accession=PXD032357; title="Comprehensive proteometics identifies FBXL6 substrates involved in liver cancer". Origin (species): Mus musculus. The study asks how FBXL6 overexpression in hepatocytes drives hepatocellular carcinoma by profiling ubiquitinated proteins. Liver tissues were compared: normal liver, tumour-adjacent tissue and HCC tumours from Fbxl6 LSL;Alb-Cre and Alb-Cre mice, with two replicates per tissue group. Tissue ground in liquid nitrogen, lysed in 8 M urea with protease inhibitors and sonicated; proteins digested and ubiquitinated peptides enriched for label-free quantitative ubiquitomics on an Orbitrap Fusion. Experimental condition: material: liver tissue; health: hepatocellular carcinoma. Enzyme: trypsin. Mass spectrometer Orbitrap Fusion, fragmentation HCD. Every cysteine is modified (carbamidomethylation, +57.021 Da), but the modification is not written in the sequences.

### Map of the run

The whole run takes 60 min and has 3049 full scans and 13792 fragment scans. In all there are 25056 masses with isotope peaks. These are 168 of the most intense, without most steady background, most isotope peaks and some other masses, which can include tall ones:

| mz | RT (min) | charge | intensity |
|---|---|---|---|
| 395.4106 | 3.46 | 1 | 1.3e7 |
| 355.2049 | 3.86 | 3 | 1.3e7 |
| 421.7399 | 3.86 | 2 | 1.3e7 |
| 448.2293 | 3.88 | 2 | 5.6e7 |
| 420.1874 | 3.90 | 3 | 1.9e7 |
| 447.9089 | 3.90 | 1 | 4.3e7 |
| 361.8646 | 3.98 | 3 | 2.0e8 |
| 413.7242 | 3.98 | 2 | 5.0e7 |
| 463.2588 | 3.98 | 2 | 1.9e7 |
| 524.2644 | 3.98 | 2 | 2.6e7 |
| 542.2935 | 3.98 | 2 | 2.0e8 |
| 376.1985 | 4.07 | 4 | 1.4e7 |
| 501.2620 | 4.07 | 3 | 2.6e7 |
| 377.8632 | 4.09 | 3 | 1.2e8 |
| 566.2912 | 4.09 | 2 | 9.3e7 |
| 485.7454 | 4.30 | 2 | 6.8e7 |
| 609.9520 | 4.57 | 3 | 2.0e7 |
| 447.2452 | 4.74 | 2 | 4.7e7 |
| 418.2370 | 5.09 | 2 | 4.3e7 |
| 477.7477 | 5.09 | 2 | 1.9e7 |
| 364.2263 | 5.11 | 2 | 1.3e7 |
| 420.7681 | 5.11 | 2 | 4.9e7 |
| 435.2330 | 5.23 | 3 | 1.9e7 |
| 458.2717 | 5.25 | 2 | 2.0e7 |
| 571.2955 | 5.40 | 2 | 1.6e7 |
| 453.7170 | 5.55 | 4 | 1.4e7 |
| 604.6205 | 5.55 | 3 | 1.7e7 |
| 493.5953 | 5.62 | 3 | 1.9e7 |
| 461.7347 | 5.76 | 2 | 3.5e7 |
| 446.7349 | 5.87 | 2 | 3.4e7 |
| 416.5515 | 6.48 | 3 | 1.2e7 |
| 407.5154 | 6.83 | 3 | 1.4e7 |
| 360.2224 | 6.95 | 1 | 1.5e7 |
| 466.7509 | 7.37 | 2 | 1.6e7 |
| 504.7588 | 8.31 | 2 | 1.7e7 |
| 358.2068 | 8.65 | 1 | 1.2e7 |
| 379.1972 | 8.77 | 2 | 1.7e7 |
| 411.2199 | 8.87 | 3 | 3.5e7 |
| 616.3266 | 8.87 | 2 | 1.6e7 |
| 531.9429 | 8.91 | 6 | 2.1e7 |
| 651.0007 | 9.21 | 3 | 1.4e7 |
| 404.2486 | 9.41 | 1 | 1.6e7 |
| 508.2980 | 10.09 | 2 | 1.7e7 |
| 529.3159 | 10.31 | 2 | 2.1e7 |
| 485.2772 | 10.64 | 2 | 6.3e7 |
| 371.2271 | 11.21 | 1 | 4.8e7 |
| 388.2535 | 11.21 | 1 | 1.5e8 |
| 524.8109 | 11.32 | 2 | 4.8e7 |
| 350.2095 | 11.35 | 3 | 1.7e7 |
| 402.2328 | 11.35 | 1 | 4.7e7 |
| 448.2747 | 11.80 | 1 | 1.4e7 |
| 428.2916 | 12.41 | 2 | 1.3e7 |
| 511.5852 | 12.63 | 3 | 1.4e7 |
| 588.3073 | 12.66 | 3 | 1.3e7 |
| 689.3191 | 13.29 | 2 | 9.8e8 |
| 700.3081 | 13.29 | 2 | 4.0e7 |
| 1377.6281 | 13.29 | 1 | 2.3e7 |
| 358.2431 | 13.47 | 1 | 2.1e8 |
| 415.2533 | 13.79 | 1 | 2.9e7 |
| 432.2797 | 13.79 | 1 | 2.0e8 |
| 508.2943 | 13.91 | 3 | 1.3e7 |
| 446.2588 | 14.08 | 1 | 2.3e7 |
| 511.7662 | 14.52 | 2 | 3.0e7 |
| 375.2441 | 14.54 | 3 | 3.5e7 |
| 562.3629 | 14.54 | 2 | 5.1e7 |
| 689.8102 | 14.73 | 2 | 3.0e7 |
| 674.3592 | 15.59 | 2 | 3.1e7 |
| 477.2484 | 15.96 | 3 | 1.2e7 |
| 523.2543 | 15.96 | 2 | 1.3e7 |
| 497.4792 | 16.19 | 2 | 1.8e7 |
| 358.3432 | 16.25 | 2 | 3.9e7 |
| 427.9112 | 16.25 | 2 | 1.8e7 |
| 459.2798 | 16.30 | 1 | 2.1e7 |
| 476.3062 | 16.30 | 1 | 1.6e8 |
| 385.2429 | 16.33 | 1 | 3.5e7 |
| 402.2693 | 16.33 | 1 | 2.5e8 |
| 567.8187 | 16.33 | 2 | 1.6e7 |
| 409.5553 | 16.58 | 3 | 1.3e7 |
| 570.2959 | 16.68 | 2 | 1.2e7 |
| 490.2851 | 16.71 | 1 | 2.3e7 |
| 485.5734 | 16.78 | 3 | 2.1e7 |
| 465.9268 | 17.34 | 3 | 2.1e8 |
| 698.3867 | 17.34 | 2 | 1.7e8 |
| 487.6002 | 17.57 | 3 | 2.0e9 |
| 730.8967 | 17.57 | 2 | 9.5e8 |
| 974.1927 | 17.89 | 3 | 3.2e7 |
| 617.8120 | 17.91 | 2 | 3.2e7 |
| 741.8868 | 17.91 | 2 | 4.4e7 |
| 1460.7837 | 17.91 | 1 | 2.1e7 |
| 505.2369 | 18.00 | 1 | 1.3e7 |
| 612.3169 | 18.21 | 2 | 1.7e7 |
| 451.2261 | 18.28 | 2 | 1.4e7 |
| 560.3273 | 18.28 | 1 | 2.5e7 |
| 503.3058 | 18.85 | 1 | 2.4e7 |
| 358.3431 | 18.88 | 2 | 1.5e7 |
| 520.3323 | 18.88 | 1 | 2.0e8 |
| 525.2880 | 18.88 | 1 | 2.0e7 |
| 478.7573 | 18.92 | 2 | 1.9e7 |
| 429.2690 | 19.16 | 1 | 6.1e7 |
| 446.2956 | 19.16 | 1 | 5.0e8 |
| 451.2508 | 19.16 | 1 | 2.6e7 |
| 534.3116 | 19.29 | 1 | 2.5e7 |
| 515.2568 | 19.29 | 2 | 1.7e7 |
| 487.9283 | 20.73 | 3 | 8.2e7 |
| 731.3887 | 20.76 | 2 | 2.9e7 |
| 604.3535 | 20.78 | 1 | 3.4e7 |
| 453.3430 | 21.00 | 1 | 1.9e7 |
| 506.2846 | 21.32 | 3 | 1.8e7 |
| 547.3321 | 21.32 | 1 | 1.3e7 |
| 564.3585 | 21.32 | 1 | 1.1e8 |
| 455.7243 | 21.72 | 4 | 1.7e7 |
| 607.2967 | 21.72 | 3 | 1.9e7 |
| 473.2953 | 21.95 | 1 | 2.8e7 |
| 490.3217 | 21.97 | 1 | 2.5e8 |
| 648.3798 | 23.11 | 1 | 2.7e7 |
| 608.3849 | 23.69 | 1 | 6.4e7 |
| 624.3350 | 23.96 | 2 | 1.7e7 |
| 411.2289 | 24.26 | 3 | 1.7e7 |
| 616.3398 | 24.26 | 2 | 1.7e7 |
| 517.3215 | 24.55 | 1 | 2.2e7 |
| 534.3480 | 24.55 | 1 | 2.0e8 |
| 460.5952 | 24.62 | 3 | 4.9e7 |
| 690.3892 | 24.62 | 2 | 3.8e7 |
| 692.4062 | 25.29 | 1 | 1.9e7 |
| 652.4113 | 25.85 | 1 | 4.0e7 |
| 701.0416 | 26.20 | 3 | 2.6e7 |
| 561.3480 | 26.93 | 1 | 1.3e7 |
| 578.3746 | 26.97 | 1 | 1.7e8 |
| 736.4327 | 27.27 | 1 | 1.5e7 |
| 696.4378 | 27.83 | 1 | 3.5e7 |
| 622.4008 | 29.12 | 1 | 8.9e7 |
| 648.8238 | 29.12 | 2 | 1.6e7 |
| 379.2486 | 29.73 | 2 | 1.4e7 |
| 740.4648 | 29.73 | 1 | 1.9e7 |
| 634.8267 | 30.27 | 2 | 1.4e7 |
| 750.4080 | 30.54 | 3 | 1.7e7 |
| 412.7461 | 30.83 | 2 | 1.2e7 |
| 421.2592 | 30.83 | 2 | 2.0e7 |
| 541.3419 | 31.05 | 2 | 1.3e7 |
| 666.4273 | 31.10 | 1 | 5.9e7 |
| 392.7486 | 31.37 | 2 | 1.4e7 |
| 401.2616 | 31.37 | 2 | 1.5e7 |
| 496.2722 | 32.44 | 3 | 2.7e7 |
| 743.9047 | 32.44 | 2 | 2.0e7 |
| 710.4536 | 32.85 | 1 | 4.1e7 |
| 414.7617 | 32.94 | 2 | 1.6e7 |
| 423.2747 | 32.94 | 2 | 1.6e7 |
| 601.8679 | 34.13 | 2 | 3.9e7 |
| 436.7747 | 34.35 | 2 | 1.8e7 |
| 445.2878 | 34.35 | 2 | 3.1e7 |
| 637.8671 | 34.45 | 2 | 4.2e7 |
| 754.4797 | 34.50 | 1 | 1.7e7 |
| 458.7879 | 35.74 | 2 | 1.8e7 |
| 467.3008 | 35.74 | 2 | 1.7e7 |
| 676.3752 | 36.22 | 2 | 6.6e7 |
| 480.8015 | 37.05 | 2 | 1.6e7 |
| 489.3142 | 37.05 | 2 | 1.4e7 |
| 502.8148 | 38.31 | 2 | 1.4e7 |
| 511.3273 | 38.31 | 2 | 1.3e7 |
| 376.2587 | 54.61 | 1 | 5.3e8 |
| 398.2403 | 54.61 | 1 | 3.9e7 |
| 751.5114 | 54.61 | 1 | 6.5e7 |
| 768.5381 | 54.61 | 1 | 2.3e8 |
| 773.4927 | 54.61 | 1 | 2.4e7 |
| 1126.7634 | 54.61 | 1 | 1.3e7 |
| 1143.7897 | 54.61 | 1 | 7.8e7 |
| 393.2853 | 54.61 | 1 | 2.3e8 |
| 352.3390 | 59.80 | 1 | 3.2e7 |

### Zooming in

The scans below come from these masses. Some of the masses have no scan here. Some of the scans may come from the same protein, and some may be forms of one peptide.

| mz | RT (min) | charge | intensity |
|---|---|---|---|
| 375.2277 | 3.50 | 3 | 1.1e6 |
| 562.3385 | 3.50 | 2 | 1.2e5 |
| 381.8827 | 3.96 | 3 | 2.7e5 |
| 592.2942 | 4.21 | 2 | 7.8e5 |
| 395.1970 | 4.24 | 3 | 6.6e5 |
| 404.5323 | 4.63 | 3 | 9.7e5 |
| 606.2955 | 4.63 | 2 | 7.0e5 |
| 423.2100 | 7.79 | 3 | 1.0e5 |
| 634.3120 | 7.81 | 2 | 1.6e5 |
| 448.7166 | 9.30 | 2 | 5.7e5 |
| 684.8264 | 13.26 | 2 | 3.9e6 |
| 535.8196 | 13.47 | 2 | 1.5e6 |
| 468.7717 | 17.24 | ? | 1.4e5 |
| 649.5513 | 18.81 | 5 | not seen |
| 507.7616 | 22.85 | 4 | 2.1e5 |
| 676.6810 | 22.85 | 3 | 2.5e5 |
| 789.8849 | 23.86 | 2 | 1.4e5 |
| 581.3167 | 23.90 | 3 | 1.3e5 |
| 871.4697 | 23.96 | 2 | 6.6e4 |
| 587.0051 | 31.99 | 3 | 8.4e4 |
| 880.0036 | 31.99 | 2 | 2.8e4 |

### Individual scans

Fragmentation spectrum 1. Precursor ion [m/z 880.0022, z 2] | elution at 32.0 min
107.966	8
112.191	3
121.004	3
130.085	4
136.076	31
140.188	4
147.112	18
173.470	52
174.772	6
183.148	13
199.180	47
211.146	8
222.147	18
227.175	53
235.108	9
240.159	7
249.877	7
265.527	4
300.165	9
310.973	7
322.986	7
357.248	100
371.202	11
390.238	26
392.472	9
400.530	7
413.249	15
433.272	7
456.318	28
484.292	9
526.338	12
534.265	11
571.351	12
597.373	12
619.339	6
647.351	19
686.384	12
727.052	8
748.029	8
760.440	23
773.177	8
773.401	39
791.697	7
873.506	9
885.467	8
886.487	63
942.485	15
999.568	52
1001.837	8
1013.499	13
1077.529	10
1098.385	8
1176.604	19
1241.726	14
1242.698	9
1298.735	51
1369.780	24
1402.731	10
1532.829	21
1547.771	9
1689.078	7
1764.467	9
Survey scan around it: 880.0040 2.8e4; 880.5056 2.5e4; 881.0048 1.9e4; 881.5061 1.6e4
Proposed sequence: LIYAGK(+114.04)ILSDDVPIK (confidence 0.99)
Protein: UV excision repair protein RAD23 homolog A (Rad23a, P54726)
Interpreted peaks: 357.25 (y3), 886.49 (y8), 227.18 (b2), 999.57 (y9), 1298.74 (y11), 199.18 (a2), 773.40 (y7), 136.08 (immonium Y), 456.32 (y4), 390.24 (b3), 1369.78 (y12), 760.44 (b6), 1532.83 (y13), 147.11 (y1), 413.25 (internal GK(+114.04)I), 1241.73 (y10), 183.15 (internal PI-CO), 686.38 (y6), 571.35 (y5), 526.34 (internal GK(+114.04)IL), 534.27 (internal YAGK(+114.04)), 371.20 (internal AGK(+114.04)), 1402.73 (b12), 300.17 (internal GK(+114.04)), 873.51 (b7), 235.11 (internal YA), 211.15 (internal PI), 130.09 (y1-NH3)

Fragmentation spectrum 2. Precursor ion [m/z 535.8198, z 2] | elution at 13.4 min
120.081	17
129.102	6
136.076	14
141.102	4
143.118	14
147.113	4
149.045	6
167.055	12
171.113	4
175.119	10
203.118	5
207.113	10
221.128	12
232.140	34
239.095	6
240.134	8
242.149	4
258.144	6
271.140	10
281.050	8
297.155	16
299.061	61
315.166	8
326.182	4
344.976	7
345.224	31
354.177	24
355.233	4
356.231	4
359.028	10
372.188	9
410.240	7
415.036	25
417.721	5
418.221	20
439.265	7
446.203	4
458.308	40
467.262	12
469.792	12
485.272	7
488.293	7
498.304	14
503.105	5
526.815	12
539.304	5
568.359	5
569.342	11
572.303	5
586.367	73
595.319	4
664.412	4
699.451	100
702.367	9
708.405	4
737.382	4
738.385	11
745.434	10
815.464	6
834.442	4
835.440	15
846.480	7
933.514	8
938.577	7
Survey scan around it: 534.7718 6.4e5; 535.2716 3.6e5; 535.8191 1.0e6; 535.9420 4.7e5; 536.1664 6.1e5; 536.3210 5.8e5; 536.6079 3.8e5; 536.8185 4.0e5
Proposed sequence: EK(+114.04)IQLLGR (confidence 0.99)
Protein: Alpha-aminoadipic semialdehyde dehydrogenase (Aldh7a1, Q9DBF1)
Interpreted peaks: 699.45 (y6), 586.37 (y5), 458.31 (y4), 232.14 (y2), 345.22 (y3), 354.18 (b2-H2O), 143.12 (internal LG-CO), 467.26 (b3-H2O), 526.82 (prec-H2O++), 569.34 (y5-NH3), 175.12 (y1), 372.19 (b2), 485.27 (b3), 708.41 (b5-H2O), 356.23 (internal K(+114.04)I), 171.11 (internal LG), 595.32 (b4-H2O), 242.15 (internal IQ), 355.23 (internal IQL)

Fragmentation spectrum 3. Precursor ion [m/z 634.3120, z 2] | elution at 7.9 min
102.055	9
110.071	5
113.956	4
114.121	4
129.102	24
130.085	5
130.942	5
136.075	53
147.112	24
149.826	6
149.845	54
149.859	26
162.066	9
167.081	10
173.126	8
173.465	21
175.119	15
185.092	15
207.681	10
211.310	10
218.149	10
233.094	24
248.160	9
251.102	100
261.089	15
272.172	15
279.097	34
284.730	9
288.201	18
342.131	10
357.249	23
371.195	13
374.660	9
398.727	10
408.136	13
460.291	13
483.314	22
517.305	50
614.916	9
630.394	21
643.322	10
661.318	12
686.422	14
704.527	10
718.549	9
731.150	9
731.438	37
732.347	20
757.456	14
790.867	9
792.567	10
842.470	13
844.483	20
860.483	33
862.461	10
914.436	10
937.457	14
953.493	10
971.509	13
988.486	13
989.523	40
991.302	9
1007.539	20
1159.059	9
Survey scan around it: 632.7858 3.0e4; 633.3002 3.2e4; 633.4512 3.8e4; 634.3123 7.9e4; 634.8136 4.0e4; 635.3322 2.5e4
Proposed sequence: DYEETIGK(+114.04)AK (confidence 0.99)
Protein: Alpha-aminoadipic semialdehyde dehydrogenase (Aldh7a1, Q9DBF1)
Interpreted peaks: 251.10 (a2), 136.08 (immonium Y), 517.31 (y4), 989.52 (y8), 731.44 (y6), 279.10 (b2), 860.48 (y7), 147.11 (y1), 129.10 (y1-H2O), 630.39 (y5), 261.09 (b2-H2O), 971.51 (y8-H2O), 408.14 (b3), 460.29 (y3), 842.47 (y7-H2O), 218.15 (y2), 102.06 (immonium E), 130.09 (y1-NH3)

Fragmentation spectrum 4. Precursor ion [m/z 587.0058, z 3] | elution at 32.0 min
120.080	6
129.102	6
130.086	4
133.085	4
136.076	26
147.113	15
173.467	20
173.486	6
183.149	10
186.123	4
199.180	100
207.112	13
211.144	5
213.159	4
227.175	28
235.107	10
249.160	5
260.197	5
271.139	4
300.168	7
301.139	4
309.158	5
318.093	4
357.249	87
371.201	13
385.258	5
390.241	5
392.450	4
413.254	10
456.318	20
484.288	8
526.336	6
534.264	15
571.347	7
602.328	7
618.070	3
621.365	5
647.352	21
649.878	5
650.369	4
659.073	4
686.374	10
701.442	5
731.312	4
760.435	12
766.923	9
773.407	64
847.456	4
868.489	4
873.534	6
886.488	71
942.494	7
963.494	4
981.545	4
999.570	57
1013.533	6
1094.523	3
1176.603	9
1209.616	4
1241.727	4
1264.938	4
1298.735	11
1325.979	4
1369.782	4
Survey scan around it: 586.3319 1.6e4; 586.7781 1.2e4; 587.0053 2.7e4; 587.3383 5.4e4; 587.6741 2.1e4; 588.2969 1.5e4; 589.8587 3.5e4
The same neutral mass as scan 1, in a different charge state and at about the same time. Recurring here: scan 1's y5, y6, y7, y8, y9, y10, y11 and y12.
Proposed sequence: LIYAGK(+114.04)ILSDDVPIK (confidence 0.99)
Protein: UV excision repair protein RAD23 homolog A (Rad23a, P54726)
Interpreted peaks: 199.18 (a2), 357.25 (y3), 886.49 (y8), 773.41 (y7), 999.57 (y9), 227.18 (b2), 136.08 (immonium Y), 456.32 (y4), 147.11 (y1), 207.11 (internal YA-CO), 760.44 (b6), 1298.74 (y11), 183.15 (internal PI-CO), 413.25 (internal GK(+114.04)I), 686.37 (y6), 235.11 (internal YA), 766.92 (y13++), 484.29 (internal AGK(+114.04)I), 571.35 (y5), 300.17 (internal GK(+114.04)), 129.10 (y1-H2O), 873.53 (b7), 526.34 (internal GK(+114.04)IL), 649.88 (y11++), 260.20 (y2), 390.24 (b3), 621.37 (y10++), 211.14 (internal PI), 1369.78 (y12), 1241.73 (y10), 868.49 (y8-H2O), 130.09 (y1-NH3), 318.09 (internal SDD), 981.55 (y9-H2O)

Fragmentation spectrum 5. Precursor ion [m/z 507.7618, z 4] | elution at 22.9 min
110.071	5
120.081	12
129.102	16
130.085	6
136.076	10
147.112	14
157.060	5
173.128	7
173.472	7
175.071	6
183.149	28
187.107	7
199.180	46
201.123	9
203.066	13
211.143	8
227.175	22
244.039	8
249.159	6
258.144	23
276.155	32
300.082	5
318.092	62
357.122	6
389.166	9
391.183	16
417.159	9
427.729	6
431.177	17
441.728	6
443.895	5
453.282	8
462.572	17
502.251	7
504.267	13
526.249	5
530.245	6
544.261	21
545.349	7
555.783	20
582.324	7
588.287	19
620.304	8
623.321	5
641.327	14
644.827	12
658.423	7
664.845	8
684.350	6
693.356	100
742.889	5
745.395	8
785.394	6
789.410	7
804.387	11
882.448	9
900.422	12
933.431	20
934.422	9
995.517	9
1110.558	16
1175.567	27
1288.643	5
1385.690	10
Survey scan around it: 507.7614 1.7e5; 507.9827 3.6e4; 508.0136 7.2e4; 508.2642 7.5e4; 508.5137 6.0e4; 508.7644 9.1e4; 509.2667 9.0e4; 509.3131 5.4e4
Proposed sequence: ILSDDVPIK(+114.04)EYHIDEK (confidence 0.99)
Protein: UV excision repair protein RAD23 homolog A (Rad23a, P54726)
Interpreted peaks: 693.36 (y10++), 318.09 (internal SDD), 199.18 (a2), 276.16 (y2), 183.15 (internal PI-CO), 1175.57 (y8), 258.14 (y2-H2O), 227.18 (b2), 544.26 (b5), 933.43 (y7), 588.29 (y8++), 462.57 (y10+++), 431.18 (internal LSDD), 129.10 (y1-H2O), 391.18 (y3), 147.11 (y1), 641.33 (y5), 203.07 (internal SD), 504.27 (y4), 644.83 (y9++), 804.39 (y6), 136.08 (immonium Y), 201.12 (internal LS), 417.16 (internal SDDV), 882.45 (internal PIK(+114.04)EYH), 211.14 (internal PI), 453.28 (internal PIK(+114.04)), 582.32 (internal PIK(+114.04)E), 173.13 (internal LS-CO), 684.35 (y10-H2O++), 175.07 (internal SD-CO), 130.09 (y1-NH3), 742.89 (y11++), 1288.64 (y9), 300.08 (internal SDD-H2O), 526.25 (b5-H2O), 110.07 (immonium H)

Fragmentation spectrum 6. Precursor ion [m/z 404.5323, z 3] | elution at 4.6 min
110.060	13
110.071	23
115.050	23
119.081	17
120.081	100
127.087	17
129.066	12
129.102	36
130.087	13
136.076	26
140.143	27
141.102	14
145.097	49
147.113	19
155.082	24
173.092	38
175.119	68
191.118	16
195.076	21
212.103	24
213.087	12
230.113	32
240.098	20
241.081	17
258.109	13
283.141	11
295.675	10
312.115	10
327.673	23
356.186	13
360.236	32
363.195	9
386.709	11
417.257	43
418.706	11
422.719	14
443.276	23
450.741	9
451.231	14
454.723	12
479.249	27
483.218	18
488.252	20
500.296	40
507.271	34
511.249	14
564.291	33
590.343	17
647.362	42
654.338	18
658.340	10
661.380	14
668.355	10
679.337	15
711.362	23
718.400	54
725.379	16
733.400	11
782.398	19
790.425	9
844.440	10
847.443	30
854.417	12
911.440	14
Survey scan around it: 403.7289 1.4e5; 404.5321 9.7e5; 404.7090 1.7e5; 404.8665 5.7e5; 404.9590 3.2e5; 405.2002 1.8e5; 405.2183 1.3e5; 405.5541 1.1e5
Proposed sequence: ATQEAFM(+15.99)K(+114.04)R (confidence 0.99)
Protein: Fructose-bisphosphate aldolase B (Aldob, Q91Y97)
Interpreted peaks: 120.08 (immonium F), 175.12 (y1), 718.40 (y5-CH4SO), 145.10 (a2), 417.26 (y2), 647.36 (y4-CH4SO), 500.30 (y3-CH4SO), 173.09 (b2), 564.29 (y3), 847.44 (y6-CH4SO), 155.08 (b2-H2O), 711.36 (y4), 782.40 (y5), 483.22 (b5-H2O), 511.25 (y7-H2O++), 911.44 (y6), 356.19 (y4++), 283.14 (b3-H2O)

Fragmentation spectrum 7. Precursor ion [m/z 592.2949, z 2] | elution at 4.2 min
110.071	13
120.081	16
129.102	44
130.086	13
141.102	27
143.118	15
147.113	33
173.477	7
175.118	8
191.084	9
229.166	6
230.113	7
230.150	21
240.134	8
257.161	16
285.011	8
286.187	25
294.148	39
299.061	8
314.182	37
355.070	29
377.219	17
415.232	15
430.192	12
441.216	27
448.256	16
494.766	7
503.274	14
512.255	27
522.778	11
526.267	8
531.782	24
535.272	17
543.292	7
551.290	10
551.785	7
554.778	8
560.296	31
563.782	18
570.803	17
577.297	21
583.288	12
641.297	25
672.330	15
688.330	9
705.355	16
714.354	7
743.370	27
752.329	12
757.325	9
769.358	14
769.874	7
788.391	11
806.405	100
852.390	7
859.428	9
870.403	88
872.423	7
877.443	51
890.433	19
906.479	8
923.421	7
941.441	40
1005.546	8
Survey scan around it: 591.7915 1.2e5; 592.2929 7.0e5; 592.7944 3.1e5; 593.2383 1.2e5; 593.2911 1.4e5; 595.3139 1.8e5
Proposed sequence: K(+114.04)ATQEAFM(+15.99)K (confidence 0.99)
Protein: Fructose-bisphosphate aldolase B (Aldob, Q91Y97)
Interpreted peaks: 806.41 (y7-CH4SO), 870.40 (y7), 877.44 (y8-CH4SO), 129.10 (y1-H2O), 941.44 (y8), 294.15 (y2), 314.18 (b2), 147.11 (y1), 560.30 (prec-CH4SO++), 743.37 (b6), 441.22 (y3), 512.26 (y4), 286.19 (a2), 641.30 (y5), 230.15 (y2-CH4SO), 577.30 (y5-CH4SO), 890.43 (b7), 377.22 (y3-CH4SO), 448.26 (y4-CH4SO), 705.36 (y6-CH4SO), 120.08 (immonium F), 415.23 (b3), 672.33 (b5), 769.36 (y6), 130.09 (y1-NH3), 430.19 (internal ATQE), 752.33 (y6-NH3), 583.29 (prec-H2O++), 526.27 (b4-NH3), 852.39 (y7-H2O), 543.29 (b4), 923.42 (y8-H2O), 230.11 (internal TQ), 872.42 (b7-H2O)

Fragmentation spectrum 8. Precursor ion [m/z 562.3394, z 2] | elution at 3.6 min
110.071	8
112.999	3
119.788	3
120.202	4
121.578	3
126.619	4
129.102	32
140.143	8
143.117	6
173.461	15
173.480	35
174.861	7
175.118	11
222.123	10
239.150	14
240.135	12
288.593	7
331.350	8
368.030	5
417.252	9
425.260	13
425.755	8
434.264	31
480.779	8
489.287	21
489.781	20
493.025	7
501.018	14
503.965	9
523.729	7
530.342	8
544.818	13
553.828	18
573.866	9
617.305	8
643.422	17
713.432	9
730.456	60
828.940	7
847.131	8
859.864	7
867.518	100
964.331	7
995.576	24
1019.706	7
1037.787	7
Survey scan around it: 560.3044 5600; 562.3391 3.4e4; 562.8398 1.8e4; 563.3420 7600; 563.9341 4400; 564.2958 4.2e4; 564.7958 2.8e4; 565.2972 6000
Proposed sequence: KQHSLLK(+114.04)R (confidence 0.99)
Protein: Small ribosomal subunit protein uS19 (Rps15, P62843)
Interpreted peaks: 867.52 (y6), 730.46 (y5), 434.26 (y6++), 995.58 (y7), 489.29 (y7-H2O++), 489.78 (y7-NH3++), 553.83 (prec-NH3++), 643.42 (y4), 239.15 (b2-H2O), 425.26 (y6-H2O++), 240.14 (b2-NH3), 175.12 (y1), 417.25 (y2), 713.43 (y5-NH3), 110.07 (immonium H), 530.34 (y3), 425.76 (y6-NH3++)

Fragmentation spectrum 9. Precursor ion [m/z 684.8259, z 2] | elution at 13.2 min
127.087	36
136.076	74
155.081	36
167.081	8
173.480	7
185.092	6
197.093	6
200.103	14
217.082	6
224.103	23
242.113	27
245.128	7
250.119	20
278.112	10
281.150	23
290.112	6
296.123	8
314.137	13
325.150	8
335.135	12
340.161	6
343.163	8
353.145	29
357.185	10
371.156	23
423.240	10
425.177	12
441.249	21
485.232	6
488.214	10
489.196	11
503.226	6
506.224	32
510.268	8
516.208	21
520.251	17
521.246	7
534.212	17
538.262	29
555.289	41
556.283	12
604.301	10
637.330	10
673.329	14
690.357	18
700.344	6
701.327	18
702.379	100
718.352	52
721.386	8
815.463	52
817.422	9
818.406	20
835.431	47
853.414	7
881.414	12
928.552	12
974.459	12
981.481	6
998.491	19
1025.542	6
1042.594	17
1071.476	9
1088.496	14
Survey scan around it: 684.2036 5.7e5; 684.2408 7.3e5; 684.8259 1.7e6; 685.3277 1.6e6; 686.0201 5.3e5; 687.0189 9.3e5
Proposed sequence: GPSEYPTK(+114.04)NYV (confidence 0.99)
Protein: Claudin-6 (Cldn6, Q9Z262)
Interpreted peaks: 136.08 (immonium Y), 718.35 (internal PTK(+114.04)NY), 835.43 (y6), 555.29 (internal PTK(+114.04)N), 127.09 (a2), 155.08 (b2), 353.15 (b4-H2O), 242.11 (b3), 281.15 (y2), 224.10 (b3-H2O), 371.16 (b4), 516.21 (b5-H2O), 441.25 (internal PTK(+114.04)), 818.41 (y6-NH3), 998.49 (y7), 520.25 (internal K(+114.04)NY), 1088.50 (b9), 314.14 (internal PSE), 974.46 (b8), 637.33 (y4), 1071.48 (b9-NH3), 817.42 (y6-H2O), 343.16 (a4), 296.12 (internal PSE-H2O)

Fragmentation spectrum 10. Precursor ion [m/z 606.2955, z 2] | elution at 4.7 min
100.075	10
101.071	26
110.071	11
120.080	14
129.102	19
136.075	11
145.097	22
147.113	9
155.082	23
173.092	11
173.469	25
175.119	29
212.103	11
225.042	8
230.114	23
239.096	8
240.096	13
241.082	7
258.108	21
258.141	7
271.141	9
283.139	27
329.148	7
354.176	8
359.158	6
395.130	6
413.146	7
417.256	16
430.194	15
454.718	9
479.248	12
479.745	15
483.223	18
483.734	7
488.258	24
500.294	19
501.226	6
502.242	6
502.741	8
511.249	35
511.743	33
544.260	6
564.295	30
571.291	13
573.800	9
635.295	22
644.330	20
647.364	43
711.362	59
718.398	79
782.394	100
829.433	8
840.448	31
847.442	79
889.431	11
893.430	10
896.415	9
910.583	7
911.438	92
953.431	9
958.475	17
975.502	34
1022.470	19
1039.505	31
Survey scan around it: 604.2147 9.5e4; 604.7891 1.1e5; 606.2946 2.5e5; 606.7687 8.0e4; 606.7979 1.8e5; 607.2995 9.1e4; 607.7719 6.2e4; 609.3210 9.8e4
Same neutral mass as scan 6, in a different charge state and at about the same time. Recurring here: scan 6's b2, y1, y2, y3, y4, y5 and y6.
Proposed sequence: ATQEAFM(+15.99)K(+114.04)R (confidence 0.99)
Protein: Fructose-bisphosphate aldolase B (Aldob, Q91Y97)
Interpreted peaks: 782.39 (y5), 911.44 (y6), 847.44 (y6-CH4SO), 718.40 (y5-CH4SO), 711.36 (y4), 647.36 (y4-CH4SO), 511.25 (y7-H2O++), 975.50 (y7-CH4SO), 511.74 (y7-NH3++), 1039.51 (y7), 564.30 (y3), 175.12 (y1), 283.14 (b3-H2O), 101.07 (immonium Q), 230.11 (internal TQ), 155.08 (b2-H2O), 145.10 (a2), 258.11 (internal QE), 500.29 (y3-CH4SO), 1022.47 (y7-NH3), 483.22 (b5-H2O), 417.26 (y2), 430.19 (b4), 120.08 (immonium F), 240.10 (internal QE-H2O), 173.09 (b2), 212.10 (internal TQ-H2O), 893.43 (y6-H2O), 329.15 (internal QEA), 501.23 (b5), 359.16 (internal TQE)

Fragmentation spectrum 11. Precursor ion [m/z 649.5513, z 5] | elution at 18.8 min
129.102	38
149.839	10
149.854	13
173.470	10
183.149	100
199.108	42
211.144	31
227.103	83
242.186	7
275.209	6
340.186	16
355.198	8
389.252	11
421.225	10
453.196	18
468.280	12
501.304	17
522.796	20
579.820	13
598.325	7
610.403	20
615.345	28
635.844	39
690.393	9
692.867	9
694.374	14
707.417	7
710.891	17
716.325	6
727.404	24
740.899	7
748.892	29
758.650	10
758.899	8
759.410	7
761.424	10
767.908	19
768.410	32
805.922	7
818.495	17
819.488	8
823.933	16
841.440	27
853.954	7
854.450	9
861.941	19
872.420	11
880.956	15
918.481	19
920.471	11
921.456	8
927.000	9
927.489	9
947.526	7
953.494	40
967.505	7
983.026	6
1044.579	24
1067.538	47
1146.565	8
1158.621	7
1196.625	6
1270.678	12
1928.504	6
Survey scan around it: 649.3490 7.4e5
Proposed sequence: unknown

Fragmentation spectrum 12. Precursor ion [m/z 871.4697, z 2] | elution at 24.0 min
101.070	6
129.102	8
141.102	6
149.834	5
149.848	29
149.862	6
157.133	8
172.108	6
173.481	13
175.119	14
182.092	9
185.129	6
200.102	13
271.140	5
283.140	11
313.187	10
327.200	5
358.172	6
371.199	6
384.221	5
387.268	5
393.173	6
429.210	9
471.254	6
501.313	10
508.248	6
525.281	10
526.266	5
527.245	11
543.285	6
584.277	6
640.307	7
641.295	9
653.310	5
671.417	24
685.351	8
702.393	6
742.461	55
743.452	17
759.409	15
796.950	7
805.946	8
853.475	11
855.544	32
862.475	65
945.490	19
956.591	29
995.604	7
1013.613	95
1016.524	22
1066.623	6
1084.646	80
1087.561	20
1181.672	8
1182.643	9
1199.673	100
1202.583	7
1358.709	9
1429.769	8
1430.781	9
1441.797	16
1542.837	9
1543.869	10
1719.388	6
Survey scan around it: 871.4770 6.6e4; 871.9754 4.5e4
Proposed sequence: ALQASALAAWGGK(+114.04)AANK (confidence 0.50); else ALQASALAAWGGKAANK(+114.04) (confidence 0.50)
Protein: Fructose-bisphosphate aldolase B (Aldob, Q91Y97)
Interpreted peaks, assuming the first: 862.48 (prec-H2O++), 1016.52 (y9), 1087.56 (y10), 945.49 (y8), 759.41 (y7), 313.19 (b3), 1358.71 (y13), 1430.78 (y14 iso1), 685.35 (y6-NH3), 129.10 (y1-H2O), 157.13 (a2), 1429.77 (y14), 101.07 (immonium Q), 702.39 (y6), 358.17 (internal QASA), 471.25 (b5), 185.13 (b2), 327.20 (internal ALAA), 384.22 (b4)

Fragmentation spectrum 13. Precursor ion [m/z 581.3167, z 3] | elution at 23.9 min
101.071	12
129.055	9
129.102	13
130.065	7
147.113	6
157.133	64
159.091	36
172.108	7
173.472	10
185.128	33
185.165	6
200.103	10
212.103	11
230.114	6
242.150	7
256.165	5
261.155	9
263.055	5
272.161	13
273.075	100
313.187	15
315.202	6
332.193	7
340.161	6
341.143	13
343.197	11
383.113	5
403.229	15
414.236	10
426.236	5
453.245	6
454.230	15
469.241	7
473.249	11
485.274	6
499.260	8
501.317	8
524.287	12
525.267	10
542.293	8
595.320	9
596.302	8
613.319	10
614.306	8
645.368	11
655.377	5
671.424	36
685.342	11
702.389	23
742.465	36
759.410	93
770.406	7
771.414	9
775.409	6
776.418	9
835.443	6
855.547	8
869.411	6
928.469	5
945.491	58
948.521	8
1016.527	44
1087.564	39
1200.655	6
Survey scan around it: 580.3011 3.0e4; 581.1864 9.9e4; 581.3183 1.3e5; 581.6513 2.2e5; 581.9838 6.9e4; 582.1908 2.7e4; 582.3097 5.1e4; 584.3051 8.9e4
Proposed sequence: ALQASALAAWGGK(+114.04)AANK (confidence 0.99)
Protein: Fructose-bisphosphate aldolase B (Aldob, Q91Y97)
Interpreted peaks: 759.41 (y7), 157.13 (a2), 945.49 (y8), 1016.53 (y9), 1087.56 (y10), 159.09 (immonium W), 185.13 (b2), 702.39 (y6), 313.19 (b3), 454.23 (b5-NH3), 403.23 (y4), 272.16 (internal SAL), 129.10 (y1-H2O), 101.07 (immonium Q), 524.29 (b6-H2O), 343.20 (internal ASAL), 473.25 (y8++), 212.10 (internal ASA-H2O), 645.37 (y5), 525.27 (b6-NH3), 200.10 (internal QA), 261.16 (y2), 499.26 (internal K(+114.04)AAN), 542.29 (b6), 770.41 (y15-H2O++), 332.19 (y3), 172.11 (internal QA-CO), 242.15 (internal LQ), 453.25 (b5-H2O), 147.11 (y1), 230.11 (internal ASA), 1200.66 (y11), 655.38 (b7), 928.47 (y8-NH3), 256.17 (internal ALA)

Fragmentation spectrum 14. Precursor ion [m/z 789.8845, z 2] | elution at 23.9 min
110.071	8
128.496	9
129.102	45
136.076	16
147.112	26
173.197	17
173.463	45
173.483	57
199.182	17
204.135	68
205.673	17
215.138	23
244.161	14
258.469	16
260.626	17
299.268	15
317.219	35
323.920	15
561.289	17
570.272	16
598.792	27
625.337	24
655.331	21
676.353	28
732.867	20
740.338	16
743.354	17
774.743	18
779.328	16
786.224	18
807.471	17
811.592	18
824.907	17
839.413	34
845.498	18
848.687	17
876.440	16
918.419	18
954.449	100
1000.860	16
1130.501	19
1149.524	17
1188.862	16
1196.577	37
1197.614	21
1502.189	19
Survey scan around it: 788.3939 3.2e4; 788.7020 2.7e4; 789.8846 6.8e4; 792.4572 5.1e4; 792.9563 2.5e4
Proposed sequence: (-17.03)-QASLK(+114.04)DYEETIGK (confidence 0.99)
Protein: Alpha-aminoadipic semialdehyde dehydrogenase (Aldh7a1, Q9DBF1)
Interpreted peaks: 954.45 (y8), 204.14 (y2), 129.10 (y1-H2O), 1196.58 (y9), 317.22 (y3), 839.41 (y7), 676.35 (y6), 598.79 (y9++), 147.11 (y1), 625.34 (b5), 655.33 (y10++), 136.08 (immonium Y)

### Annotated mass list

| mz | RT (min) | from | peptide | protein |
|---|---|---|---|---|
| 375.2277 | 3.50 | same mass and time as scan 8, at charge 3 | KQHSLLK(+114.04)R | Rps15 |
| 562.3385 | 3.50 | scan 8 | KQHSLLK(+114.04)R | Rps15 |
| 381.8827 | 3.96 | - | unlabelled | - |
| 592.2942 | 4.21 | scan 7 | K(+114.04)ATQEAFM(+15.99)K | Aldob |
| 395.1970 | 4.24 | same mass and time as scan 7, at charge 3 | K(+114.04)ATQEAFM(+15.99)K | Aldob |
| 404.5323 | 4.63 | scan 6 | ATQEAFM(+15.99)K(+114.04)R | Aldob |
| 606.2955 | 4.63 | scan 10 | ATQEAFM(+15.99)K(+114.04)R | Aldob |
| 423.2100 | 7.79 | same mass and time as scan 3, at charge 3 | DYEETIGK(+114.04)AK | Aldh7a1 |
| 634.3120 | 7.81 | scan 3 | DYEETIGK(+114.04)AK | Aldh7a1 |
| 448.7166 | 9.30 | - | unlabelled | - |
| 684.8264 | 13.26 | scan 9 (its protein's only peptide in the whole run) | GPSEYPTK(+114.04)NYV | Cldn6 (rests on one peptide) |
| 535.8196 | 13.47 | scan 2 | EK(+114.04)IQLLGR | Aldh7a1 |
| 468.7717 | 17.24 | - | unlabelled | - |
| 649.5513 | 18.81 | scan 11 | unlabelled | - |
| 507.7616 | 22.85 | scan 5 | ILSDDVPIK(+114.04)EYHIDEK | Rad23a |
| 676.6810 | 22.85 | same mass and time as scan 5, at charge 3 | ILSDDVPIK(+114.04)EYHIDEK | Rad23a |
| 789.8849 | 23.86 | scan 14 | (-17.03)-QASLK(+114.04)DYEETIGK | Aldh7a1 |
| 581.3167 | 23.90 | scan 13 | ALQASALAAWGGK(+114.04)AANK | Aldob |
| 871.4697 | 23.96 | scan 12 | ALQASALAAWGGK(+114.04)AANK (site uncertain) | Aldob |
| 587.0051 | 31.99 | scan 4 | LIYAGK(+114.04)ILSDDVPIK | Rad23a |
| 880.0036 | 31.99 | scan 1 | LIYAGK(+114.04)ILSDDVPIK | Rad23a |

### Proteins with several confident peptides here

- Scans 1, 4 and 5: 2 peptides of UV excision repair protein RAD23 homolog A (Rad23a, P54726). These scans cover residues 48-69 of its 363 residues.
- Scans 2, 3 and 14: 3 peptides of Alpha-aminoadipic semialdehyde dehydrogenase (Aldh7a1, Q9DBF1). These scans cover residues 82-96 and 123-130 of its 539 residues.
- Scans 6, 7, 10, 12 and 13: 3 peptides of Fructose-bisphosphate aldolase B (Aldob, Q91Y97). These scans cover residues 305-331 of its 364 residues.